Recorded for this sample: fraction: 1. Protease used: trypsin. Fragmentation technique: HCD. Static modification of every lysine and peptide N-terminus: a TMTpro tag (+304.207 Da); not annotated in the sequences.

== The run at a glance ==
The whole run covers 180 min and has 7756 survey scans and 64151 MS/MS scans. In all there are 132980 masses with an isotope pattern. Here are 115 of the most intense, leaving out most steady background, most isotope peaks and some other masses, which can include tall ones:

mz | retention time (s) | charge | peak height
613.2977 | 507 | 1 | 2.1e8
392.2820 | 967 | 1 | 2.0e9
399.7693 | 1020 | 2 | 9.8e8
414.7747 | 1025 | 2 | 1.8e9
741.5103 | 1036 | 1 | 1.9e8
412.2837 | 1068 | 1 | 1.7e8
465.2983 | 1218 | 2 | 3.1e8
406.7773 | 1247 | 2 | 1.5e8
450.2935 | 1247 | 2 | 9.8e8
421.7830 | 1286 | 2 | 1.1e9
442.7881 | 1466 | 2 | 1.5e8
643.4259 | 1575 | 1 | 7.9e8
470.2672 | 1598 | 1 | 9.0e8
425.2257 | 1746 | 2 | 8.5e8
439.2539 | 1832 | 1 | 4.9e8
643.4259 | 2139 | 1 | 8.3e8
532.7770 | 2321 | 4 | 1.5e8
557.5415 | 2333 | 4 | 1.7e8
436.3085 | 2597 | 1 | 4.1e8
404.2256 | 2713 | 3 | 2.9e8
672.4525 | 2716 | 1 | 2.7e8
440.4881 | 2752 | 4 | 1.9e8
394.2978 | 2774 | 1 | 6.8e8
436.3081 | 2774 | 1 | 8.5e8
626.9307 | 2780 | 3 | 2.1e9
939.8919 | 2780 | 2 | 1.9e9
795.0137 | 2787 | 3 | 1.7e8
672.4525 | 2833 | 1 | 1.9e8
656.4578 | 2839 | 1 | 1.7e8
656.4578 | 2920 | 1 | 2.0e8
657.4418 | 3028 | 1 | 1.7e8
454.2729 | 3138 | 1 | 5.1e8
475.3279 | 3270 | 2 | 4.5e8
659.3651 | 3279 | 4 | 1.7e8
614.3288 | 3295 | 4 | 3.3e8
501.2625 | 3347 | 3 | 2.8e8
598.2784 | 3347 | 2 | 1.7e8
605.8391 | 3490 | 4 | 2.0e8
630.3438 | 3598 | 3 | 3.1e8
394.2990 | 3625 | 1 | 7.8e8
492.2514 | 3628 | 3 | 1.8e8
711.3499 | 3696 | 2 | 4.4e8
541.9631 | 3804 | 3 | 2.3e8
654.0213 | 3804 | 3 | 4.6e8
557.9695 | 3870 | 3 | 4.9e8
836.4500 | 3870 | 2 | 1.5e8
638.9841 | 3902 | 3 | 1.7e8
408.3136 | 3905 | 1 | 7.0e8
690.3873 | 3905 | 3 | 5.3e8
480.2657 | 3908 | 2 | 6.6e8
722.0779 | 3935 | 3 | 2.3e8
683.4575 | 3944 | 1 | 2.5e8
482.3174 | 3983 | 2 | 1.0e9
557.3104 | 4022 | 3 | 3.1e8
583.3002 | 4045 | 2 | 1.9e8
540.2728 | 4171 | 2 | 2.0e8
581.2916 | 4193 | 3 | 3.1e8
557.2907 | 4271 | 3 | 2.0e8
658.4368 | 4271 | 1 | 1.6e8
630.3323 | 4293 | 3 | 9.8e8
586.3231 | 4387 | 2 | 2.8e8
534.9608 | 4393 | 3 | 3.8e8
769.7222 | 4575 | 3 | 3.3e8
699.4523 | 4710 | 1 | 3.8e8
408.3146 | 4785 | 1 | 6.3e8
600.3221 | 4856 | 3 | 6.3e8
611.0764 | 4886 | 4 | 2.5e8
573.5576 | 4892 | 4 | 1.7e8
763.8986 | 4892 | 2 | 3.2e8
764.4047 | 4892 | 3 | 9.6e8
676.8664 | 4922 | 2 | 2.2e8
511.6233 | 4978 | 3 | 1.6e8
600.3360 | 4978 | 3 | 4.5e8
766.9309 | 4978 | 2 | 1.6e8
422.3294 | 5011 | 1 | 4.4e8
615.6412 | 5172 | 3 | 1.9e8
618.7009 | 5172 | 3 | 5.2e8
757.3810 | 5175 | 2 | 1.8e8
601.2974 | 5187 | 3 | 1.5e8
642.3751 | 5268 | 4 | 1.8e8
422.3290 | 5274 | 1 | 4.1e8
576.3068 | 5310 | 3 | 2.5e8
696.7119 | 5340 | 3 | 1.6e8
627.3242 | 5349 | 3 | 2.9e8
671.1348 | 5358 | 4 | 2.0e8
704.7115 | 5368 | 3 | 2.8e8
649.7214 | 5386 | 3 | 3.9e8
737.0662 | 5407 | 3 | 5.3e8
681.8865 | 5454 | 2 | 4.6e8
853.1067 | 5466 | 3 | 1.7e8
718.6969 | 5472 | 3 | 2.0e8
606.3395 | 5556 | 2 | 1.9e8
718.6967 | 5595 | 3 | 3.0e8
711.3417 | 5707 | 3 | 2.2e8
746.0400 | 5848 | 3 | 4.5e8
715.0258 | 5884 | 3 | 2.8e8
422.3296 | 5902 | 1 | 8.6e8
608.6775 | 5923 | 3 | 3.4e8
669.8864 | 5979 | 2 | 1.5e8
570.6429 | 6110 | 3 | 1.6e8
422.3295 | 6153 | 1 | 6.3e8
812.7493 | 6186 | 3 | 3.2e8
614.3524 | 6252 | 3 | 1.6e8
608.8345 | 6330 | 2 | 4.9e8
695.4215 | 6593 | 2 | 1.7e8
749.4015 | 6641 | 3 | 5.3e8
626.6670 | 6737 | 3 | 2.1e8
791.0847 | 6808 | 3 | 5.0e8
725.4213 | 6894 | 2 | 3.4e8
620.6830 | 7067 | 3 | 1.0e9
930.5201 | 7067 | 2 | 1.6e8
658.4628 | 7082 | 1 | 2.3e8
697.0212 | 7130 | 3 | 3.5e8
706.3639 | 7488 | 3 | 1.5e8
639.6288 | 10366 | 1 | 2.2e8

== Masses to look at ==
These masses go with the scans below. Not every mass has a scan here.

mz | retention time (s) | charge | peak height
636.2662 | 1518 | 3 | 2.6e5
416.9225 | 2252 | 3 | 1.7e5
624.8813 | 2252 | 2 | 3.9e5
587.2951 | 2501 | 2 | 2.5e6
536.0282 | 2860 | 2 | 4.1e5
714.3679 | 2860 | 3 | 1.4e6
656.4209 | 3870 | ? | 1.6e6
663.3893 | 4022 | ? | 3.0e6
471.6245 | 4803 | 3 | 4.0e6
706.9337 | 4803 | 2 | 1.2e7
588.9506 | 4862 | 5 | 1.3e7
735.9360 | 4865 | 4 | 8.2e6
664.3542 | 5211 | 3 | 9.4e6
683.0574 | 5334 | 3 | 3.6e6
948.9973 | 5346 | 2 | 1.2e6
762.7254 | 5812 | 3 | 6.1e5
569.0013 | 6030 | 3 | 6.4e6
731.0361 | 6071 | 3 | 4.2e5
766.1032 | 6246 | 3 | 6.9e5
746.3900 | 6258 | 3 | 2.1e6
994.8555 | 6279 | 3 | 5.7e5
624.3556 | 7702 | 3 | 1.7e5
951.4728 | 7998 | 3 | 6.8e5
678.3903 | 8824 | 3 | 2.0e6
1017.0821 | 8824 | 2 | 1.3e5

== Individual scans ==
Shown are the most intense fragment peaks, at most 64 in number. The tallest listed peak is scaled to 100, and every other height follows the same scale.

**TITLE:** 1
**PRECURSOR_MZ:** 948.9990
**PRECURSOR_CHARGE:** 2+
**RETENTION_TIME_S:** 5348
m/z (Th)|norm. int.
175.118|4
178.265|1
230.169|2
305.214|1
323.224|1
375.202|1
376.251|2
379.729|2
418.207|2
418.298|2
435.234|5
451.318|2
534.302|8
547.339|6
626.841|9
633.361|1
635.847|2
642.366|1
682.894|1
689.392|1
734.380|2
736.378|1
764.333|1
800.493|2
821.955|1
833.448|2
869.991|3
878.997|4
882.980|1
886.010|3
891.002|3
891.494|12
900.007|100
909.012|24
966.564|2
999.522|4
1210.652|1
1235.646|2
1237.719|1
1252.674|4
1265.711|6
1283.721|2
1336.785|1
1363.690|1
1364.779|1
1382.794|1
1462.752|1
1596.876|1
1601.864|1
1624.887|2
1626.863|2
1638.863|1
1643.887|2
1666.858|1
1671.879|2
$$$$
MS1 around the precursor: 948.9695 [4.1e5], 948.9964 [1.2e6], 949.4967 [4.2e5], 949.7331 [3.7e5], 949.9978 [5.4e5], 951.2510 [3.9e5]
ID: LEPRPS[+79.9663]VAEVPYR (0.98)
Matched peaks: 900.007 parent-H3PO4++, 626.841 y11-H3PO4++, 534.302 y4, 547.339 b2, 1265.711 b9-H3PO4, 435.234 y3, 999.522 y9-H3PO4, 175.118 y1, 1252.674 y11-H3PO4, 833.448 y7, 418.207 y3-NH3, 966.564 b6-H3PO4, 800.493 b4, 734.380 y6, 418.298 b1, 1624.887 b12-H3PO4, 633.361 b9-H3PO4++, 1364.779 b10-H3PO4, 682.894 b10-H3PO4++, 305.214 tag ion, 1462.752 b10, 1363.690 b9

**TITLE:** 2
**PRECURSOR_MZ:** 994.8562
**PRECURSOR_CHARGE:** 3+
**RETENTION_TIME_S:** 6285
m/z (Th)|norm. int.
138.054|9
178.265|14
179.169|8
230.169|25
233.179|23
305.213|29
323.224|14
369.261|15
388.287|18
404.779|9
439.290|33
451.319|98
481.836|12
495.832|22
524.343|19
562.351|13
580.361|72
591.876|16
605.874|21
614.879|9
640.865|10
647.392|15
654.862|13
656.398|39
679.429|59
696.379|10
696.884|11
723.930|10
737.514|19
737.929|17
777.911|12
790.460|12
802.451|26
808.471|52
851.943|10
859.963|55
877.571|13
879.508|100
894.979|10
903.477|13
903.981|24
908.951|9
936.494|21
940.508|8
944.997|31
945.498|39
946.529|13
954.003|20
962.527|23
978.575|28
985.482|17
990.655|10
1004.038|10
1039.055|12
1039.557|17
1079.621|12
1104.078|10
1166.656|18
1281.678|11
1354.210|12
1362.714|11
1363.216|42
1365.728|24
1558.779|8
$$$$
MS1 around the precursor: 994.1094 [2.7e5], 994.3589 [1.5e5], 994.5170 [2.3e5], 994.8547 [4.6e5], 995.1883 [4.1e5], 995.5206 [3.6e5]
ID: KAS[+79.9663]IGYTYEDSTVAEVEK (0.99)
Matched peaks: 879.508 y5, 451.319 y1, 580.361 y2, 679.429 y3, 859.963 b10-H3PO4++, 808.471 y4, 656.398 b7-H3PO4++, 439.290 b3-H3PO4++, 305.213 tag ion, 978.575 y6, 802.451 b9-H3PO4++, 903.981 b11-H3PO4++ isotope, 495.832 b4-H3PO4++, 605.874 b6-H3PO4++, 954.003 b12-H3PO4++, 524.343 b5-H3PO4++, 737.514 b1, 1166.656 y8, 1039.557 b14-H3PO4++ isotope, 737.929 b8-H3PO4++, 369.261 b1++, 654.862 b6++, 877.571 b3-H3PO4, 562.351 y2-H2O, 903.477 b11-H3PO4++, 1039.055 b14-H3PO4++, 777.911 b8-H2O++, 1079.621 y7, 790.460 y4-H2O, 1281.678 y9, 696.884 b7-H2O++ isotope, 696.379 b7-H2O++, 990.655 b4-H3PO4, 908.951 b10++, 404.779 b2++

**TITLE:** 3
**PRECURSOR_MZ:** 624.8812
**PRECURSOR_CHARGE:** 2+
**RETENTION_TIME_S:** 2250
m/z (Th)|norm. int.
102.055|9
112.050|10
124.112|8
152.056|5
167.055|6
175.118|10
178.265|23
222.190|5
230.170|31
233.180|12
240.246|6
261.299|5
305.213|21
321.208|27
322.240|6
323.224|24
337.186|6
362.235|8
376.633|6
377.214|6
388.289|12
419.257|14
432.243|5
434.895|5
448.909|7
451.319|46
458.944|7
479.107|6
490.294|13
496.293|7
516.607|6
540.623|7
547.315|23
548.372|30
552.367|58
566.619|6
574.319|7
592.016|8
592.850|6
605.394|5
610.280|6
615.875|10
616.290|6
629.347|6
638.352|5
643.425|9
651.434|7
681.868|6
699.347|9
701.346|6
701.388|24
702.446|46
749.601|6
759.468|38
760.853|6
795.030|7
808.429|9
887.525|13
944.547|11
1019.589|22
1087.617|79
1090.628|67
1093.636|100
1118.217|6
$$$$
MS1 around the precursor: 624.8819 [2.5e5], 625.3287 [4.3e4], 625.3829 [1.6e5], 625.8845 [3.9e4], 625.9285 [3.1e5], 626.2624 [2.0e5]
ID: GGQPGPK (0.98)
Matched peaks: 451.319 y1, 702.446 y4, 548.372 y2, 701.388 b5, 547.315 b3, 305.213 tag ion, 419.257 b2, 887.525 y6, 615.875 parent-H2O++, 362.235 b1, 605.394 y3

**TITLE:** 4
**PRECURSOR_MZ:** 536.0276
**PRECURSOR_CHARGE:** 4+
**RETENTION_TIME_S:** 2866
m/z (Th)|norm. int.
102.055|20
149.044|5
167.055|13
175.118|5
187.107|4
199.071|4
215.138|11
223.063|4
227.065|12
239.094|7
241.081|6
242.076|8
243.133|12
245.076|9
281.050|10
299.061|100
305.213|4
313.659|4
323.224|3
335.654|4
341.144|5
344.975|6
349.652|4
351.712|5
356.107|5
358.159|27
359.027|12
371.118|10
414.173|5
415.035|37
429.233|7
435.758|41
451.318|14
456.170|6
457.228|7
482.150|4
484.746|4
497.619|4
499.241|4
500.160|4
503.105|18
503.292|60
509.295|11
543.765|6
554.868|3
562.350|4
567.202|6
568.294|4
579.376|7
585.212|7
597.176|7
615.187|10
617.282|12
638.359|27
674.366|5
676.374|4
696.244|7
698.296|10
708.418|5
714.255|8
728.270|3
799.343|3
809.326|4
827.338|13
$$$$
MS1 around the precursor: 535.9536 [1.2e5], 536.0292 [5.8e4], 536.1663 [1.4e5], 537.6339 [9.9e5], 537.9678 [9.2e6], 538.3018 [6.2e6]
ID: RNSTAT[+79.9663]AM[+15.9949]VTEQK (0.25) or RNST[+79.9663]ATAM[+15.9949]VTEQK (0.15) or RNS[+79.9663]TATAM[+15.9949]VTEQK (0.10)
Matched peaks under the best match: 102.055 immonium E, 451.318 y1, 617.282 b8++, 579.376 y2, 543.765 b7++, 708.418 y3, 499.241 b6-H2O++, 562.350 y2-NH3, 568.294 b8-H3PO4++, 305.213 tag ion

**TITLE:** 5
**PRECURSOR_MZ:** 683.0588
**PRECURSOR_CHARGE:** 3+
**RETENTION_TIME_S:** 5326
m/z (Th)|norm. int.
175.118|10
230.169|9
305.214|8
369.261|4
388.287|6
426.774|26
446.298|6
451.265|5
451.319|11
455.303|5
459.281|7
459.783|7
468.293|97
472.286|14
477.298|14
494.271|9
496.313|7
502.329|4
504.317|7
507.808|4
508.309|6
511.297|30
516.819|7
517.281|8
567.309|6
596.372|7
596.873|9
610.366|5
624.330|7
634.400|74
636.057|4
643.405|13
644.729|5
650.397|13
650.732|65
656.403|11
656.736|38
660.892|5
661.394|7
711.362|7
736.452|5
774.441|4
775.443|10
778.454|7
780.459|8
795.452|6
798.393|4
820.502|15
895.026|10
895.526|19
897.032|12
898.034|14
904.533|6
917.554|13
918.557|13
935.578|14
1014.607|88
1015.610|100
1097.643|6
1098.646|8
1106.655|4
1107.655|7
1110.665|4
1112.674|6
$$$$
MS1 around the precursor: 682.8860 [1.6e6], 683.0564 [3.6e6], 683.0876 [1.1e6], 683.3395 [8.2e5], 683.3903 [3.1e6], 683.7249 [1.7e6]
ID: KDT[+79.9663]PPPLVPPAAR (0.99)
Matched peaks: 1015.610 y10 isotope, 468.293 b3-H3PO4++, 1014.607 y10, 511.297 y5, 426.774 b2++, 820.502 y8, 935.578 b3-H3PO4, 650.397 parent-H3PO4+++, 918.557 y9 isotope, 917.554 y9, 175.118 y1, 494.271 y5-NH3, 1098.646 y11-H3PO4 isotope, 517.281 b3++, 305.214 tag ion, 459.783 y9++ isotope, 516.819 b4-H3PO4++, 504.317 int PPPLV, 459.281 y9++, 1097.643 y11-H3PO4, 610.366 y6, 507.808 y10++, 369.261 b1++

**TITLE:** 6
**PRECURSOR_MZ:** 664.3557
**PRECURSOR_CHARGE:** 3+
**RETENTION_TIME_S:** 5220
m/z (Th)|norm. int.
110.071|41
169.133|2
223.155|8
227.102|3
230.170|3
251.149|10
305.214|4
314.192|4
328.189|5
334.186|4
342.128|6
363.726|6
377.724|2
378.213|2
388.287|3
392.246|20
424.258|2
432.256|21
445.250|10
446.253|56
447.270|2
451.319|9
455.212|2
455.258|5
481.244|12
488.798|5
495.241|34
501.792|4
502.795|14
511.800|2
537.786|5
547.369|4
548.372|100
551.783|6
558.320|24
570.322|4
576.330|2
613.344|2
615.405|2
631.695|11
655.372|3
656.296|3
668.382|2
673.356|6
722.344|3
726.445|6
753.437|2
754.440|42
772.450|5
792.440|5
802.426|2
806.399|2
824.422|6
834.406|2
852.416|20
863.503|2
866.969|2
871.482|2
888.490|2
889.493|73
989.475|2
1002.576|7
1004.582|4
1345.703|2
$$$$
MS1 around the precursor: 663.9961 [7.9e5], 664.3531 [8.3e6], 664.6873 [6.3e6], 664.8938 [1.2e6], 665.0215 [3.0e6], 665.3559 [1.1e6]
ID: SPS[+79.9663]PVHLPEDPK (0.95)
Matched peaks: 548.372 y2, 889.493 y5, 446.253 b6-H3PO4++, 754.440 b5-H3PO4, 110.071 immonium H, 495.241 b6++, 558.320 b3-H3PO4, 392.246 b1, 852.416 b5, 502.795 b7-H3PO4++, 631.695 parent-H3PO4+++, 251.149 int HL, 445.250 y5++, 451.319 y1, 223.155 int HL-CO, 1002.576 y6, 342.128 int PED, 673.356 b10-H3PO4++, 551.783 b7++, 824.422 a5, 792.440 y4, 334.186 int PVH, 501.792 y6++, 305.214 tag ion, 1004.582 b7-H3PO4, 570.322 y7++, 722.344 b10++, 655.372 b4-H3PO4, 656.296 b3, 227.102 int PE, 447.270 int PVHL, 989.475 b6, 455.212 int LPED, 871.482 y5-H2O, 668.382 y9++, 1345.703 b10-H3PO4, 834.406 b5-H2O

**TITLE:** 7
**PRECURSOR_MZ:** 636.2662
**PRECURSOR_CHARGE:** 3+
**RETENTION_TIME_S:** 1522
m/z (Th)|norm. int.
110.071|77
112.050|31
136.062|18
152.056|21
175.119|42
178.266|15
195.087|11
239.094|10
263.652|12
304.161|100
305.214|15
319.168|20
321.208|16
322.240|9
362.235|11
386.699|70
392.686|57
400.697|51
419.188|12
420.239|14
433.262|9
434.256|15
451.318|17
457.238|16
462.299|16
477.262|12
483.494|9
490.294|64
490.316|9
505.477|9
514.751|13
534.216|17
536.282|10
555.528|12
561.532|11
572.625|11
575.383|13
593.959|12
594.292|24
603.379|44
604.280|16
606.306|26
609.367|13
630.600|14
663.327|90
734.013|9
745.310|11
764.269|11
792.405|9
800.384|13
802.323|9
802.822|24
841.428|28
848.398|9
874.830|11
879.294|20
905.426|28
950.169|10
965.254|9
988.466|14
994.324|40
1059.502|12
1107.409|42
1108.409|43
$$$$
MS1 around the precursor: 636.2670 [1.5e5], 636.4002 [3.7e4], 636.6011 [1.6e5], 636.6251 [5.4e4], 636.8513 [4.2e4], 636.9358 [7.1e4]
ID: DGEGHLDDDDDDER (0.99)
Matched peaks: 304.161 y2, 663.327 b4, 110.071 immonium H, 400.697 b5++, 1108.409 y9 isotope, 175.119 y1, 1107.409 y9, 994.324 y8, 606.306 b3, 879.294 y7, 534.216 y4, 457.238 b6++, 305.214 tag ion, 420.239 b1, 514.751 b7++, 800.384 b5, 419.188 y3, 477.262 b2, 195.087 int GH, 764.269 y6, 802.323 b12++

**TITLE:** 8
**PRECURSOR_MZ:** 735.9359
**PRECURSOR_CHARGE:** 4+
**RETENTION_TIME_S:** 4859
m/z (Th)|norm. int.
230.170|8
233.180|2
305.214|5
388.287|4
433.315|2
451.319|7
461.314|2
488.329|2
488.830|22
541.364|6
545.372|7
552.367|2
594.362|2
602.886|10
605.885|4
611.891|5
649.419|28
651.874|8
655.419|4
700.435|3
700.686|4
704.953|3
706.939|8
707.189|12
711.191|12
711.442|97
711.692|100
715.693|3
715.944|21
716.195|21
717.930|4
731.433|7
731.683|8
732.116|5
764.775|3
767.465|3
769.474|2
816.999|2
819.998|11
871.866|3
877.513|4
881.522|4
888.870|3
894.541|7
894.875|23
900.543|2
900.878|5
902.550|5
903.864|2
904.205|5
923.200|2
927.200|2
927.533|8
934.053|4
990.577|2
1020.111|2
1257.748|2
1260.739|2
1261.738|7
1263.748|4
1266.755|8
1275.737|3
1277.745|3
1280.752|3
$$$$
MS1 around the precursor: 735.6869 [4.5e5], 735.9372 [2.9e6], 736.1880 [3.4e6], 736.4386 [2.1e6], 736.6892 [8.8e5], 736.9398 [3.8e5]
ID: RKT[+79.9663]LDTEVVEKPTK (0.99)
Matched peaks: 711.692 parent-H3PO4++++ isotope, 711.442 parent-H3PO4++++, 649.419 y3, 488.830 b3-H3PO4++, 819.998 y9++, 602.886 b5-H3PO4++, 651.874 b5++, 731.683 parent-NH3++++, 731.433 parent-H2O++++, 451.319 y1, 545.372 b4-H3PO4++, 541.364 y4++, 305.214 tag ion, 934.053 y11++, 877.513 y10++, 881.522 b10-H3PO4++, 605.885 y5++, 717.930 b7-H3PO4++, 655.419 y6++, 767.465 b8-H3PO4++, 704.953 y7++, 764.775 b11+++, 552.367 y2, 769.474 y8++, 816.999 b9-H3PO4++, 461.314 b1, 594.362 b4++

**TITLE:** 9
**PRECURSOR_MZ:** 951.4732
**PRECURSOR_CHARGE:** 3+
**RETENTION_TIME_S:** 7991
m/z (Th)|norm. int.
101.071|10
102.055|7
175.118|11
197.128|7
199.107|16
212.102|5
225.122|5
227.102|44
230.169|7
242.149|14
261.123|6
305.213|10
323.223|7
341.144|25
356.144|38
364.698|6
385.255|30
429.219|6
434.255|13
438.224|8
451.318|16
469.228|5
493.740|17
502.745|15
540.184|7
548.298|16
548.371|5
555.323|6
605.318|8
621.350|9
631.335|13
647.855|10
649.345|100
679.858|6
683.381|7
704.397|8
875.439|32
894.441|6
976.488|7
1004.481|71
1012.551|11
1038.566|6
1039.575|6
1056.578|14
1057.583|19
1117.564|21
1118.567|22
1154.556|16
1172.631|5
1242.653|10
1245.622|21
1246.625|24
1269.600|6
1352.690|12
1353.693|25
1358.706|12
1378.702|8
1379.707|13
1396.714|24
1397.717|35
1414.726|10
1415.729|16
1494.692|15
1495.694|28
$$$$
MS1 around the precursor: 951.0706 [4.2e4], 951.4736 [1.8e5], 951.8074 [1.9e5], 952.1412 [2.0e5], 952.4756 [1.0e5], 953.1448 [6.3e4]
ID: ENTPEELQLPENPYLQTS[+79.9663]PLR (0.85) or ENTPEELQLPENPYLQT[+79.9663]SPLR (0.15)
Matched peaks under the best match: 649.345 b3, 1004.481 b6, 227.102 int PE, 356.144 int PEE, 1397.717 y12-H3PO4 isotope, 875.439 b5, 385.255 y3, 341.144 int PEN, 1246.625 b8 isotope, 1396.714 y12-H3PO4, 1118.567 b7 isotope, 1117.564 b7, 1245.622 b8, 1057.583 y9-H3PO4 isotope, 1154.556 y9, 199.107 int TP, 548.298 b2, 1494.692 y12, 242.149 int LQ, 1056.578 y9-H3PO4, 434.255 b1, 631.335 b3-H2O, 1358.706 b9, 175.118 y1, 305.213 tag ion, 101.071 immonium Q, 621.350 a3, 102.055 immonium E, 976.488 a6, 683.381 y6-H3PO4, 261.123 int PY, 555.323 y5-H3PO4, 894.441 y7, 212.102 int NP, 469.228 int PEEL

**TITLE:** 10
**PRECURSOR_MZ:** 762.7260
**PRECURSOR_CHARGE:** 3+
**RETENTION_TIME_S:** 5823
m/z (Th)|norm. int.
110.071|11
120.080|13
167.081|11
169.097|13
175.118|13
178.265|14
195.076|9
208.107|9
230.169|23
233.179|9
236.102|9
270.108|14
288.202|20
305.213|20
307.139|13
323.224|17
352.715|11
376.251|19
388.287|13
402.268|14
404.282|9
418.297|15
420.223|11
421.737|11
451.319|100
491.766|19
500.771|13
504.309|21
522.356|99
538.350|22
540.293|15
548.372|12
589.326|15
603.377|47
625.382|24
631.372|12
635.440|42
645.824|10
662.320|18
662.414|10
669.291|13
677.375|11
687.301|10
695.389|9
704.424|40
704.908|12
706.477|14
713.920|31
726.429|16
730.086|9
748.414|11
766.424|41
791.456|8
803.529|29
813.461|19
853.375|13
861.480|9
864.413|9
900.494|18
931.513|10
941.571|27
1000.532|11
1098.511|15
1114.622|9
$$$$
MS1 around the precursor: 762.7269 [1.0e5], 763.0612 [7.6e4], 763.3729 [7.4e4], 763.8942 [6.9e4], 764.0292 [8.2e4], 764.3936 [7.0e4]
ID: AGAVTSS[+79.9663]AS[+79.9663]LSSPALAK (0.40) or AGAVTSS[+79.9663]ASLSS[+79.9663]PALAK (0.35) or AGAVTSS[+79.9663]ASLS[+79.9663]SPALAK (0.15)
Matched peaks under the best match: 451.319 y1, 522.356 y2, 603.377 b4, 635.440 y3, 704.424 b5, 803.529 y5, 504.309 b3, 305.213 tag ion, 376.251 b1, 1098.511 b9-H3PO4, 706.477 y4, 402.268 y5++, 931.513 b8-H3PO4, 791.456 b6

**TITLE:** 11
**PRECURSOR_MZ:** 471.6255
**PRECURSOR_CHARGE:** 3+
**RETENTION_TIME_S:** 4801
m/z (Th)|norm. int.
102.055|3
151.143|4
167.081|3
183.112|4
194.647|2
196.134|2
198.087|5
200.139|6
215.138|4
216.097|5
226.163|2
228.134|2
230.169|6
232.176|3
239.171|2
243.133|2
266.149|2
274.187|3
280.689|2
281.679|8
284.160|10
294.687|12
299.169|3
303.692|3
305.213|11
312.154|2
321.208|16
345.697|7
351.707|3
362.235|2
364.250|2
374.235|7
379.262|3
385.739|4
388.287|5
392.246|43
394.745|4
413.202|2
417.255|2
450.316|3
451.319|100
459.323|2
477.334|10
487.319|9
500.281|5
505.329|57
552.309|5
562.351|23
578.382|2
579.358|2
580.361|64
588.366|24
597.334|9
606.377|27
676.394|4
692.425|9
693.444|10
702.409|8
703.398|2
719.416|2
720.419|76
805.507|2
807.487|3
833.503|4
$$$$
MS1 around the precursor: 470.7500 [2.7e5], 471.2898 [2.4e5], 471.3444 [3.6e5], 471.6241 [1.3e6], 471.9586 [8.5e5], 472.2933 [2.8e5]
ID: SITNLEK (0.95)
Matched peaks: 451.319 y1, 720.419 b4, 580.361 y2, 505.329 b2, 392.246 b1, 606.377 b3, 588.366 b3-H2O, 562.351 y2-H2O, 305.213 tag ion, 693.444 y3, 477.334 a2, 487.319 b2-H2O, 692.425 a4, 281.679 y2-H2O++, 702.409 b4-H2O, 200.139 int NL-CO, 198.087 int TN-H2O, 216.097 int TN, 833.503 b5, 215.138 int IT, 102.055 immonium E, 807.487 y4, 578.382 a3, 243.133 int LE, 364.250 a1, 226.163 y1++, 228.134 int NL, 703.398 b4-NH3, 805.507 a5

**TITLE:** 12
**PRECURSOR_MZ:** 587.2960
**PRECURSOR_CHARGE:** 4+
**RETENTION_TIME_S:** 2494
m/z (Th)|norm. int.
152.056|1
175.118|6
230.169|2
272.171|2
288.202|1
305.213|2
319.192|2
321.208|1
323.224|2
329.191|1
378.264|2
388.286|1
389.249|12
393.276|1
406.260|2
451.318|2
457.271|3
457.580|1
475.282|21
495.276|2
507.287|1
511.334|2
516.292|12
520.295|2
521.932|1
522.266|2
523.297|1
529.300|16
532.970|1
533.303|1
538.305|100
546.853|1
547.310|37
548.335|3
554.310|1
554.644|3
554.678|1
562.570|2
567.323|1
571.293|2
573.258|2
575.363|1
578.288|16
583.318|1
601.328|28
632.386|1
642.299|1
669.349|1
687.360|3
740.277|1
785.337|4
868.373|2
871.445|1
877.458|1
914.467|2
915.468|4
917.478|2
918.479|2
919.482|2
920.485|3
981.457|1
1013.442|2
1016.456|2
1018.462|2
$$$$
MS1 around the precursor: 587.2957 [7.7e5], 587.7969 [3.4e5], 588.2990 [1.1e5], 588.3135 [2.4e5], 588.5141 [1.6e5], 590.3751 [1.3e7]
ID: KGVQAGNS[+79.9663]DTEGGQPGR (0.40) or KGVQAGNSDT[+79.9663]EGGQPGR (0.25)
Matched peaks under the best match: 175.118 y1, 571.293 y6, 305.213 tag ion, 511.334 b4++, 546.853 b5++, 329.191 y3, 632.386 b7++, 575.363 b6++

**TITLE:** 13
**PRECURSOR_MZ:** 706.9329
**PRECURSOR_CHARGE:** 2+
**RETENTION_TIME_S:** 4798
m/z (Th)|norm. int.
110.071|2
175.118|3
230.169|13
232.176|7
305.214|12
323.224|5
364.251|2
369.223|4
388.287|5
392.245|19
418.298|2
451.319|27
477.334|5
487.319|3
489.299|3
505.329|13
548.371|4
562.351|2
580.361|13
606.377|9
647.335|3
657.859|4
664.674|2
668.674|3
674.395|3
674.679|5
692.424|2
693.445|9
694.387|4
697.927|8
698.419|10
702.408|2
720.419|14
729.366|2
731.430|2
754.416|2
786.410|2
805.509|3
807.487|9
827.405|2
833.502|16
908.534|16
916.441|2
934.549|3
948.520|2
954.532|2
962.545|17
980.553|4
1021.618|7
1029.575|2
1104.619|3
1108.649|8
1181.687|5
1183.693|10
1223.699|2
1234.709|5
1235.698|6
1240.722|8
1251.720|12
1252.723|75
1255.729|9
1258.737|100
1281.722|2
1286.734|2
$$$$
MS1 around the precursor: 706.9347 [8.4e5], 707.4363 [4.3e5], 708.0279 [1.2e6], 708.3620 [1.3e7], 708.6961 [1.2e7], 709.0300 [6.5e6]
The same neutral mass as scan 11, in a different charge state and at about the same time. Shared peaks include that scan's b2, b3, b4, b5, y1, y2, y3 and y4.
ID: SITNLEK (0.95)
Matched peaks: 451.319 y1, 392.245 b1, 962.545 b6, 908.534 y5, 833.502 b5, 720.419 b4, 505.329 b2, 580.361 y2, 305.214 tag ion, 698.419 parent-NH3++, 693.445 y3, 807.487 y4, 606.377 b3, 697.927 parent-H2O++, 1021.618 y6, 477.334 a2, 487.319 b2-H2O, 805.509 a5, 934.549 a6, 562.351 y2-H2O, 692.424 a4, 702.408 b4-H2O, 364.251 a1

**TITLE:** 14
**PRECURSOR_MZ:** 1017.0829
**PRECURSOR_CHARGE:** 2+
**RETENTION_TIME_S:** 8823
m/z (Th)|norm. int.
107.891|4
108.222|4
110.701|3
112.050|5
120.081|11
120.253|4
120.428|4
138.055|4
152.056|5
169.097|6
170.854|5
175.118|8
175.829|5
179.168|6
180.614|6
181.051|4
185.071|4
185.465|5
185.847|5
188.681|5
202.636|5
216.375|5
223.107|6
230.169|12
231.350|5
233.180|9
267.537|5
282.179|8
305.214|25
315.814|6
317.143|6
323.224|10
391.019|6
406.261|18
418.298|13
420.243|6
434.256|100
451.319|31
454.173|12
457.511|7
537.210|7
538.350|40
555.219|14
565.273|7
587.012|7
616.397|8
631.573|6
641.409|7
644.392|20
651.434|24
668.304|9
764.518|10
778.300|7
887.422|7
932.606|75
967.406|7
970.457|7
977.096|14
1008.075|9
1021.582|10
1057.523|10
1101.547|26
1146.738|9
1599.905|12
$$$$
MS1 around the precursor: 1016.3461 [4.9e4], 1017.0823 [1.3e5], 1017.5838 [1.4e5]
ID: EPIY[+79.9663]TLPAIISK (0.99)
Matched peaks: 434.256 b1, 932.606 y6, 538.350 y2, 451.319 y1, 1101.547 b6, 305.214 tag ion, 651.434 y3, 644.392 b3, 406.261 a1, 555.219 int PIY[+79.9663]T, 1599.905 y11, 454.173 int PIY[+79.9663], 764.518 y4, 668.304 int PIY[+79.9663]TL, 1008.075 parent-H2O++, 1146.738 y8, 616.397 a3, 282.179 int LPA, 970.457 b5-H2O, 887.422 b4, 169.097 int PA

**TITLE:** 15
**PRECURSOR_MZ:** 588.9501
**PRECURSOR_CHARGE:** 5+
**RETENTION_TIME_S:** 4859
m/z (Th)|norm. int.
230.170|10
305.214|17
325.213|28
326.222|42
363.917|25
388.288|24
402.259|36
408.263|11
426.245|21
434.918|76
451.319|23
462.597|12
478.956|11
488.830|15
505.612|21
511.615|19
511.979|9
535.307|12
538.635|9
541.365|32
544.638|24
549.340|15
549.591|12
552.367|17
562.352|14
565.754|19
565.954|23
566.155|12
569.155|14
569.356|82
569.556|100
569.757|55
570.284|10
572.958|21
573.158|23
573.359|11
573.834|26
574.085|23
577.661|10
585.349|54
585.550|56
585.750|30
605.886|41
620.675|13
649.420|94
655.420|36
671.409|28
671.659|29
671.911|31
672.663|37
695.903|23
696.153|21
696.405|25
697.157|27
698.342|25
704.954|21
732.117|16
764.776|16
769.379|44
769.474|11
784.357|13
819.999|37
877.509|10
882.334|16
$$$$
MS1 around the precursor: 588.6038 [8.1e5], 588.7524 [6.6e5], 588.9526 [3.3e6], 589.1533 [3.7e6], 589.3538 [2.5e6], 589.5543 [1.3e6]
Same neutral mass and time as scan 8, whose y3, y4++, y5++, y6++, y7++, y8++, y9++ and y10++ recur. So this is probably the same peptide, though this scan can't settle it alone.
ID: no confident match

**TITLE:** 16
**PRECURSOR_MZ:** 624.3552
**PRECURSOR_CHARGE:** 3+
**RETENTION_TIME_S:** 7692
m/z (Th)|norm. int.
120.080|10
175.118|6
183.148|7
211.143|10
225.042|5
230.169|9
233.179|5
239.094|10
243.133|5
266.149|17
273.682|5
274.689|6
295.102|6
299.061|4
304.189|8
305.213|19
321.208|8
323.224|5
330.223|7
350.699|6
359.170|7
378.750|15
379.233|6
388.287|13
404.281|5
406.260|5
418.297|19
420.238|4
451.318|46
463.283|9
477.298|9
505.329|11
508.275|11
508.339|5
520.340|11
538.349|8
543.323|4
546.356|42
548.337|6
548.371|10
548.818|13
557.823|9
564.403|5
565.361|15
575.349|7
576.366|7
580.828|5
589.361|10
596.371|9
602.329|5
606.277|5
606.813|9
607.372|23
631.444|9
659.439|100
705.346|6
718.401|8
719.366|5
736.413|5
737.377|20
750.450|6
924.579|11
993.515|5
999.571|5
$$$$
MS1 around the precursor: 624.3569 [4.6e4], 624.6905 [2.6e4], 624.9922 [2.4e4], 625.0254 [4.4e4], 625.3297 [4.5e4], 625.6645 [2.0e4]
ID: LQLPPALES[+79.9663]SK (0.70) or LQLPPALESS[+79.9663]K (0.25)
Matched peaks under the best match: 659.439 b3, 451.318 y1, 546.356 b2, 607.372 y3-H3PO4, 418.297 b1, 305.213 tag ion, 266.149 int PPA, 508.275 int PPALE, 924.579 b6, 520.340 y2-H2O, 211.143 int LP, 606.813 y8++, 631.444 a3, 557.823 y8-H3PO4++, 538.349 y2, 304.189 y3-H3PO4++, 183.148 int LP-CO, 705.346 y3, 379.233 int LPPA, 243.133 int LE, 736.413 y4-H3PO4

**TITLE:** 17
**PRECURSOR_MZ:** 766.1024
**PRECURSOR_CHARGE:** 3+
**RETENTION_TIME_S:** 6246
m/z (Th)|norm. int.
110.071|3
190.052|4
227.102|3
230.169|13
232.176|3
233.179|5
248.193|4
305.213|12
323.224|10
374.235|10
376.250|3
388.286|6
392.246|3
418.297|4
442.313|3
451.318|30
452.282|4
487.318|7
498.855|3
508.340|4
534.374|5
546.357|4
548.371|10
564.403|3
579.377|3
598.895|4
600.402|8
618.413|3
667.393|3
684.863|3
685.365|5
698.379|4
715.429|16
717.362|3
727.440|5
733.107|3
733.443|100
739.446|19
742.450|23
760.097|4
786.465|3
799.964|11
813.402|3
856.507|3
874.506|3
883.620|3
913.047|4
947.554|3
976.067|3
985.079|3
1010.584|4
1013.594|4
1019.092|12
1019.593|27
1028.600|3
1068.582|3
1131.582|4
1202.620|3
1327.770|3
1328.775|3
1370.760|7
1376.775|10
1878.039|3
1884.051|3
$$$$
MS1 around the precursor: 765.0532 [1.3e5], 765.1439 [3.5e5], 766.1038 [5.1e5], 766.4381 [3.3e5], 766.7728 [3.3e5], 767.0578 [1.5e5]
ID: S[+79.9663]LLDASEEAIKK (0.95)
Matched peaks: 733.443 parent-H3PO4+++, 451.318 y1, 742.450 y8++, 715.429 b4-H3PO4, 305.213 tag ion, 799.964 y9++, 600.402 b3-H3PO4, 487.318 b2-H3PO4, 534.374 y4++, 598.895 y5++, 1131.582 b8-H3PO4, 760.097 parent-H2O+++, 913.047 y11++, 698.379 b3, 856.507 y10++, 874.506 b11-H3PO4++, 1202.620 b9-H3PO4, 442.313 y2++, 813.402 b4, 786.465 b5-H3PO4, 883.620 y2, 498.855 y3++

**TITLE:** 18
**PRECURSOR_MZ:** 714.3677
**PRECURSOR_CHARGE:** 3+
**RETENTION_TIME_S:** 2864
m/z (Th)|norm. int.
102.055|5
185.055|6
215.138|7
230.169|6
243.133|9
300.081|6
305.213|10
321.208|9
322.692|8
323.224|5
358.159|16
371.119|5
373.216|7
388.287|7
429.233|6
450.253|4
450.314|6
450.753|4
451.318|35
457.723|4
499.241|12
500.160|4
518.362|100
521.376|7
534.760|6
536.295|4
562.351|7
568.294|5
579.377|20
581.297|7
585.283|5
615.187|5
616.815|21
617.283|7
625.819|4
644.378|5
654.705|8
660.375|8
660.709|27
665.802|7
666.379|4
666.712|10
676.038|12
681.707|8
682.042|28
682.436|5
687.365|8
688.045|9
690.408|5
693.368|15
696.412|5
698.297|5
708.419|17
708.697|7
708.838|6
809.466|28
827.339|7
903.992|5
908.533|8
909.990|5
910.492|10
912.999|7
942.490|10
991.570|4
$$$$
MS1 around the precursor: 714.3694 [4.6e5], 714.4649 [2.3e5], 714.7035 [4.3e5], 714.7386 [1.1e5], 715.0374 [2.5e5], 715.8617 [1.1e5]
ID: RNS[+79.9663]TATAM[+15.9949]VTEQK (0.95)
Matched peaks: 451.318 y1, 809.466 y4, 579.377 y2, 708.419 y3, 499.241 b6-H2O++, 305.213 tag ion, 322.692 b3-H3PO4++, 681.707 parent-H3PO4+++, 908.533 y5, 373.216 b4-H3PO4++, 617.283 b8++, 562.351 y2-NH3, 708.697 parent-NH3+++, 534.760 b7-H2O++, 644.378 b3-H3PO4, 568.294 b8-H3PO4++, 102.055 immonium E, 690.408 y3-H2O, 991.570 y6-CH4SO, 457.723 b5++

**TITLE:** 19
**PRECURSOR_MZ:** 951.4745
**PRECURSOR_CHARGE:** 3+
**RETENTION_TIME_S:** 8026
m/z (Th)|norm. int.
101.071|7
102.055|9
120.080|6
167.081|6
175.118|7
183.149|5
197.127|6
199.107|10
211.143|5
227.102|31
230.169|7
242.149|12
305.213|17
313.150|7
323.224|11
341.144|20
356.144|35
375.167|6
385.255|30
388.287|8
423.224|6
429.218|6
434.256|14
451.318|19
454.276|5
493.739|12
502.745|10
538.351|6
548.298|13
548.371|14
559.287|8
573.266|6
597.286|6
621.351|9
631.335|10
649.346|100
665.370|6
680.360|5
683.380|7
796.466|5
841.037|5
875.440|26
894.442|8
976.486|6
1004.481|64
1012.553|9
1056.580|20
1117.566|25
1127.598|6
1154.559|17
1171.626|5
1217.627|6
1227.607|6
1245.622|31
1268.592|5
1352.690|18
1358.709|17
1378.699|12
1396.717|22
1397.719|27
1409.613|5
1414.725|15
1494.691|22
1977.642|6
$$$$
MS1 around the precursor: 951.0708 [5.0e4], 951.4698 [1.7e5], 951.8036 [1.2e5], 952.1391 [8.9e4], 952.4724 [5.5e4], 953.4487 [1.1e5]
The same precursor as scan 9. Shared peaks include scan 9's b7, b8, b9, y1, y3, y7, y9 and y12.
ID: ENTPEELQLPENPYLQTS[+79.9663]PLR (0.98)
Matched peaks: 649.346 b3, 1004.481 b6, 356.144 int PEE, 1245.622 b8, 227.102 int PE, 385.255 y3, 1397.719 y12-H3PO4 isotope, 875.440 b5, 1117.566 b7, 1396.717 y12-H3PO4, 1494.691 y12, 341.144 int PEN, 1056.580 y9-H3PO4, 305.213 tag ion, 1358.709 b9, 1154.559 y9, 434.256 b1, 548.298 b2, 242.149 int LQ, 631.335 b3-H2O, 199.107 int TP, 621.351 a3, 102.055 immonium E, 894.442 y7, 313.150 int NTP, 175.118 y1, 683.380 y6-H3PO4, 101.071 immonium Q, 597.286 int PEELQ, 976.486 a6, 1227.607 b8-H2O, 1217.627 a8, 375.167 int NPY, 183.149 int LP-CO, 796.466 y7-H3PO4, 454.276 y4-H3PO4, 1268.592 y10, 211.143 int LP

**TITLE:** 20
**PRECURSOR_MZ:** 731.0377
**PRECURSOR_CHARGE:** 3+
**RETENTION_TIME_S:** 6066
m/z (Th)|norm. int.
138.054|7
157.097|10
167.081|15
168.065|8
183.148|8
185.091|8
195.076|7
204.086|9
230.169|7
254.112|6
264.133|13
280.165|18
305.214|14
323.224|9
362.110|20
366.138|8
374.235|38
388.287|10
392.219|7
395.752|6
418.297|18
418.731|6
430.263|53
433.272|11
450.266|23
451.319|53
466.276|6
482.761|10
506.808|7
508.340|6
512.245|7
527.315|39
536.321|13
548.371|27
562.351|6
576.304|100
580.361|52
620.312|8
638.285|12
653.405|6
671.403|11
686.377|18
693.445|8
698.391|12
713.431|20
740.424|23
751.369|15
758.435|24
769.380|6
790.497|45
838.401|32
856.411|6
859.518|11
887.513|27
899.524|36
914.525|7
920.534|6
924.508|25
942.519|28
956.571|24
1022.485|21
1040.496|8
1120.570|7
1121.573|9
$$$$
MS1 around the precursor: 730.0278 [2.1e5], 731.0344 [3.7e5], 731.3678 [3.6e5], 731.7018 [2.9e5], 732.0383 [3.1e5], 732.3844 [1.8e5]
ID: S[+79.9663]PSLSPSPPS[+79.9663]PIEK (0.70) or S[+79.9663]PSLSPSPPS[+79.9663]PLEK (0.30)
Matched peaks under the best match: 576.304 y7++, 430.263 y5-H3PO4++, 451.319 y1, 580.361 y2, 790.497 y4, 527.315 y7-H3PO4++, 838.401 b5-H2O, 942.519 b7-H3PO4, 956.571 y6-H3PO4, 758.435 b5-H3PO4, 1022.485 b7-H2O, 362.110 int PPS[+79.9663], 751.369 b4-H2O, 167.081 int PS-H2O, 305.214 tag ion, 638.285 b3-H2O, 671.403 b4-H3PO4, 859.518 y5-H3PO4, 157.097 int PS-CO, 693.445 y3, 1040.496 b7, 185.091 int PS, 769.380 b4, 856.411 b5, 395.752 y4++, 562.351 y2-H2O

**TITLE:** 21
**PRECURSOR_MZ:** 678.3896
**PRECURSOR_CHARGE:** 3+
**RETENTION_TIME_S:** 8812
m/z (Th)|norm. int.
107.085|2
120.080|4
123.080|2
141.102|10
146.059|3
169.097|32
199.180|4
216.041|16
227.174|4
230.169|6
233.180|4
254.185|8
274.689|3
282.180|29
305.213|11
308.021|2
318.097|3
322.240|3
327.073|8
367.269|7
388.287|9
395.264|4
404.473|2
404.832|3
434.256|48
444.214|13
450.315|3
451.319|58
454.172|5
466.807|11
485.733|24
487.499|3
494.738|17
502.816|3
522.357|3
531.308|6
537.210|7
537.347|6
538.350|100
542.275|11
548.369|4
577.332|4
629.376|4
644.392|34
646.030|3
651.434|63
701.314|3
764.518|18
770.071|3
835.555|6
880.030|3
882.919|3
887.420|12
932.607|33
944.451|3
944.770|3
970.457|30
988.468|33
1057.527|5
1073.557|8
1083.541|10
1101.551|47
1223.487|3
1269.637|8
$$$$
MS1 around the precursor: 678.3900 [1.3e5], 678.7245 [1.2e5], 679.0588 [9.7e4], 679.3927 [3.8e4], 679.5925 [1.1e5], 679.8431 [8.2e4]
Same neutral mass as scan 14, at another charge and at about the same time. Shared peaks include scan 14's b3, b4, b6, y1, y2, y3, y4 and y6.
ID: EPIY[+79.9663]TLPAIISK (0.99)
Matched peaks: 538.350 y2, 651.434 y3, 451.319 y1, 434.256 b1, 1101.551 b6, 644.392 b3, 932.607 y6, 988.468 b5, 169.097 int PA, 970.457 b5-H2O, 282.180 int LPA, 764.518 y4, 216.041 immonium Y(ph), 887.420 b4, 305.213 tag ion, 466.807 y6++, 1083.541 b6-H2O, 141.102 int PA-CO, 1269.637 b8, 1073.557 a6, 835.555 y5, 531.308 b2, 454.172 int PIY[+79.9663], 395.264 int LPAI, 199.180 int II-CO, 227.174 int II

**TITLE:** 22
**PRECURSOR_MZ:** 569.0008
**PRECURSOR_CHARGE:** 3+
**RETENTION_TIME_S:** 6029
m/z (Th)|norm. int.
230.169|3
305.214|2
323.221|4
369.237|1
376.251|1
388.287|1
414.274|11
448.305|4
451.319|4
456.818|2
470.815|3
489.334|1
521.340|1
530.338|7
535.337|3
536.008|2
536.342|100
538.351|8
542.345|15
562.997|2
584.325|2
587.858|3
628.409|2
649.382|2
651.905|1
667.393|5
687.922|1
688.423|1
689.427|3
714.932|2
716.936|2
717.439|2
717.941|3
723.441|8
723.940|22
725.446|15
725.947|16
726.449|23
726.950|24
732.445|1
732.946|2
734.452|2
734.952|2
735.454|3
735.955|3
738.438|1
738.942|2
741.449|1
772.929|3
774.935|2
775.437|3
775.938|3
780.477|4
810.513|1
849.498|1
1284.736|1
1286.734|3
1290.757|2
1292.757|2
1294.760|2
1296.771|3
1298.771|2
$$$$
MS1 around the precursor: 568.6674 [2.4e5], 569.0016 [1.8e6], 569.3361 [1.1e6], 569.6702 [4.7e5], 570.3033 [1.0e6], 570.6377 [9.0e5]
ID: ALRLS[+79.9663]LESK (0.98)
Matched peaks: 536.342 parent-H3PO4+++, 414.274 b5-H3PO4++, 538.351 y2, 667.393 y3, 451.319 y1, 780.477 y4, 323.221 b3++, 470.815 b6-H3PO4++, 535.337 b7-H3PO4++, 562.997 parent-H2O+++, 305.214 tag ion, 628.409 b3-NH3, 584.325 b7++, 649.382 y3-H2O, 849.498 y5-H3PO4, 376.251 b1, 489.334 b2

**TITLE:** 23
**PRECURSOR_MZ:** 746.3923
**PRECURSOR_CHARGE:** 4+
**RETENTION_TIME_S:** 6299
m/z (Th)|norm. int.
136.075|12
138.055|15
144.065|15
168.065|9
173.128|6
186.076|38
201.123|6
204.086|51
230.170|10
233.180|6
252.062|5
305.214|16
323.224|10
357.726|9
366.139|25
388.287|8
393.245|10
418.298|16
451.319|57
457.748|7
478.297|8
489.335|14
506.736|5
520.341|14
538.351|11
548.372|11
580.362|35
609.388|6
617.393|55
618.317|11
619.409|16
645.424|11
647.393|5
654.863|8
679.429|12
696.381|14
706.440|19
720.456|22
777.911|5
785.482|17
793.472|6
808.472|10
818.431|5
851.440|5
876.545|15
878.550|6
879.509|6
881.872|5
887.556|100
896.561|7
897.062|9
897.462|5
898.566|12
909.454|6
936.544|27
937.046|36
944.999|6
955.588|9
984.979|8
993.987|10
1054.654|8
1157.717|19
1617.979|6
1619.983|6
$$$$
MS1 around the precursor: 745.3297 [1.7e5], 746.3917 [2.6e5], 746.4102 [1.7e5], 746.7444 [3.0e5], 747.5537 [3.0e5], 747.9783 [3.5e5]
The same neutral mass as scan 2, at another charge and at about the same time. A modification may sit on another residue here, which would move the fragments between the two sites. Recurring here: scan 2's b6++, y1, y2, y3, y4 and y5.
ID: KASIGY[+79.9663]TYEDSTVAEVEK (0.70) or KAS[+79.9663]IGYTYEDSTVAEVEK (0.10)
Matched peaks under the best match: 451.319 y1, 580.362 y2, 305.214 tag ion, 696.381 b7-H2O++, 679.429 y3, 136.075 immonium Y, 993.987 b12-H2O++, 808.472 y4, 654.863 b6++, 878.550 b3-NH3, 879.509 y5, 777.911 b8-H2O++, 851.440 b9++

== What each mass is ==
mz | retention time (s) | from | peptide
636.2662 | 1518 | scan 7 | DGEGHLDDDDDDER
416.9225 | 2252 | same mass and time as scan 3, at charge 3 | GGQPGPK
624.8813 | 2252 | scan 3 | GGQPGPK
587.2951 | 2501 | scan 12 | KGVQAGNS[+79.9663]DTEGGQPGR (only a guess)
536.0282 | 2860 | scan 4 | RNSTAT[+79.9663]AM[+15.9949]VTEQK (only a guess)
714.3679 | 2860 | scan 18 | RNS[+79.9663]TATAM[+15.9949]VTEQK
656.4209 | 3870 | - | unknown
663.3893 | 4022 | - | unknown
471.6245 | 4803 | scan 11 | SITNLEK
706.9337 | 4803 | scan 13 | SITNLEK
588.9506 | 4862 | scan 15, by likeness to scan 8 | RKT[+79.9663]LDTEVVEKPTK
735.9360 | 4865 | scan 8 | RKT[+79.9663]LDTEVVEKPTK
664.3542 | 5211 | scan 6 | SPS[+79.9663]PVHLPEDPK
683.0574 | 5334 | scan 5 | KDT[+79.9663]PPPLVPPAAR
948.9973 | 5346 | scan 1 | LEPRPS[+79.9663]VAEVPYR
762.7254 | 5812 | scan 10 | AGAVTSS[+79.9663]AS[+79.9663]LSSPALAK (site uncertain)
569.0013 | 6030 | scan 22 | ALRLS[+79.9663]LESK
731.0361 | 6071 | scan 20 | S[+79.9663]PSLSPSPPS[+79.9663]PIEK (I or L uncertain)
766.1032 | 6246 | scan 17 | S[+79.9663]LLDASEEAIKK
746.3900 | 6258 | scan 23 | KASIGY[+79.9663]TYEDSTVAEVEK (uncertain)
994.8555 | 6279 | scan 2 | KAS[+79.9663]IGYTYEDSTVAEVEK
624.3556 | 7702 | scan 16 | LQLPPALES[+79.9663]SK (site uncertain)
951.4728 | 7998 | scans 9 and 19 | ENTPEELQLPENPYLQTS[+79.9663]PLR
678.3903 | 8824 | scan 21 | EPIY[+79.9663]TLPAIISK
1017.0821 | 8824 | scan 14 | EPIY[+79.9663]TLPAIISK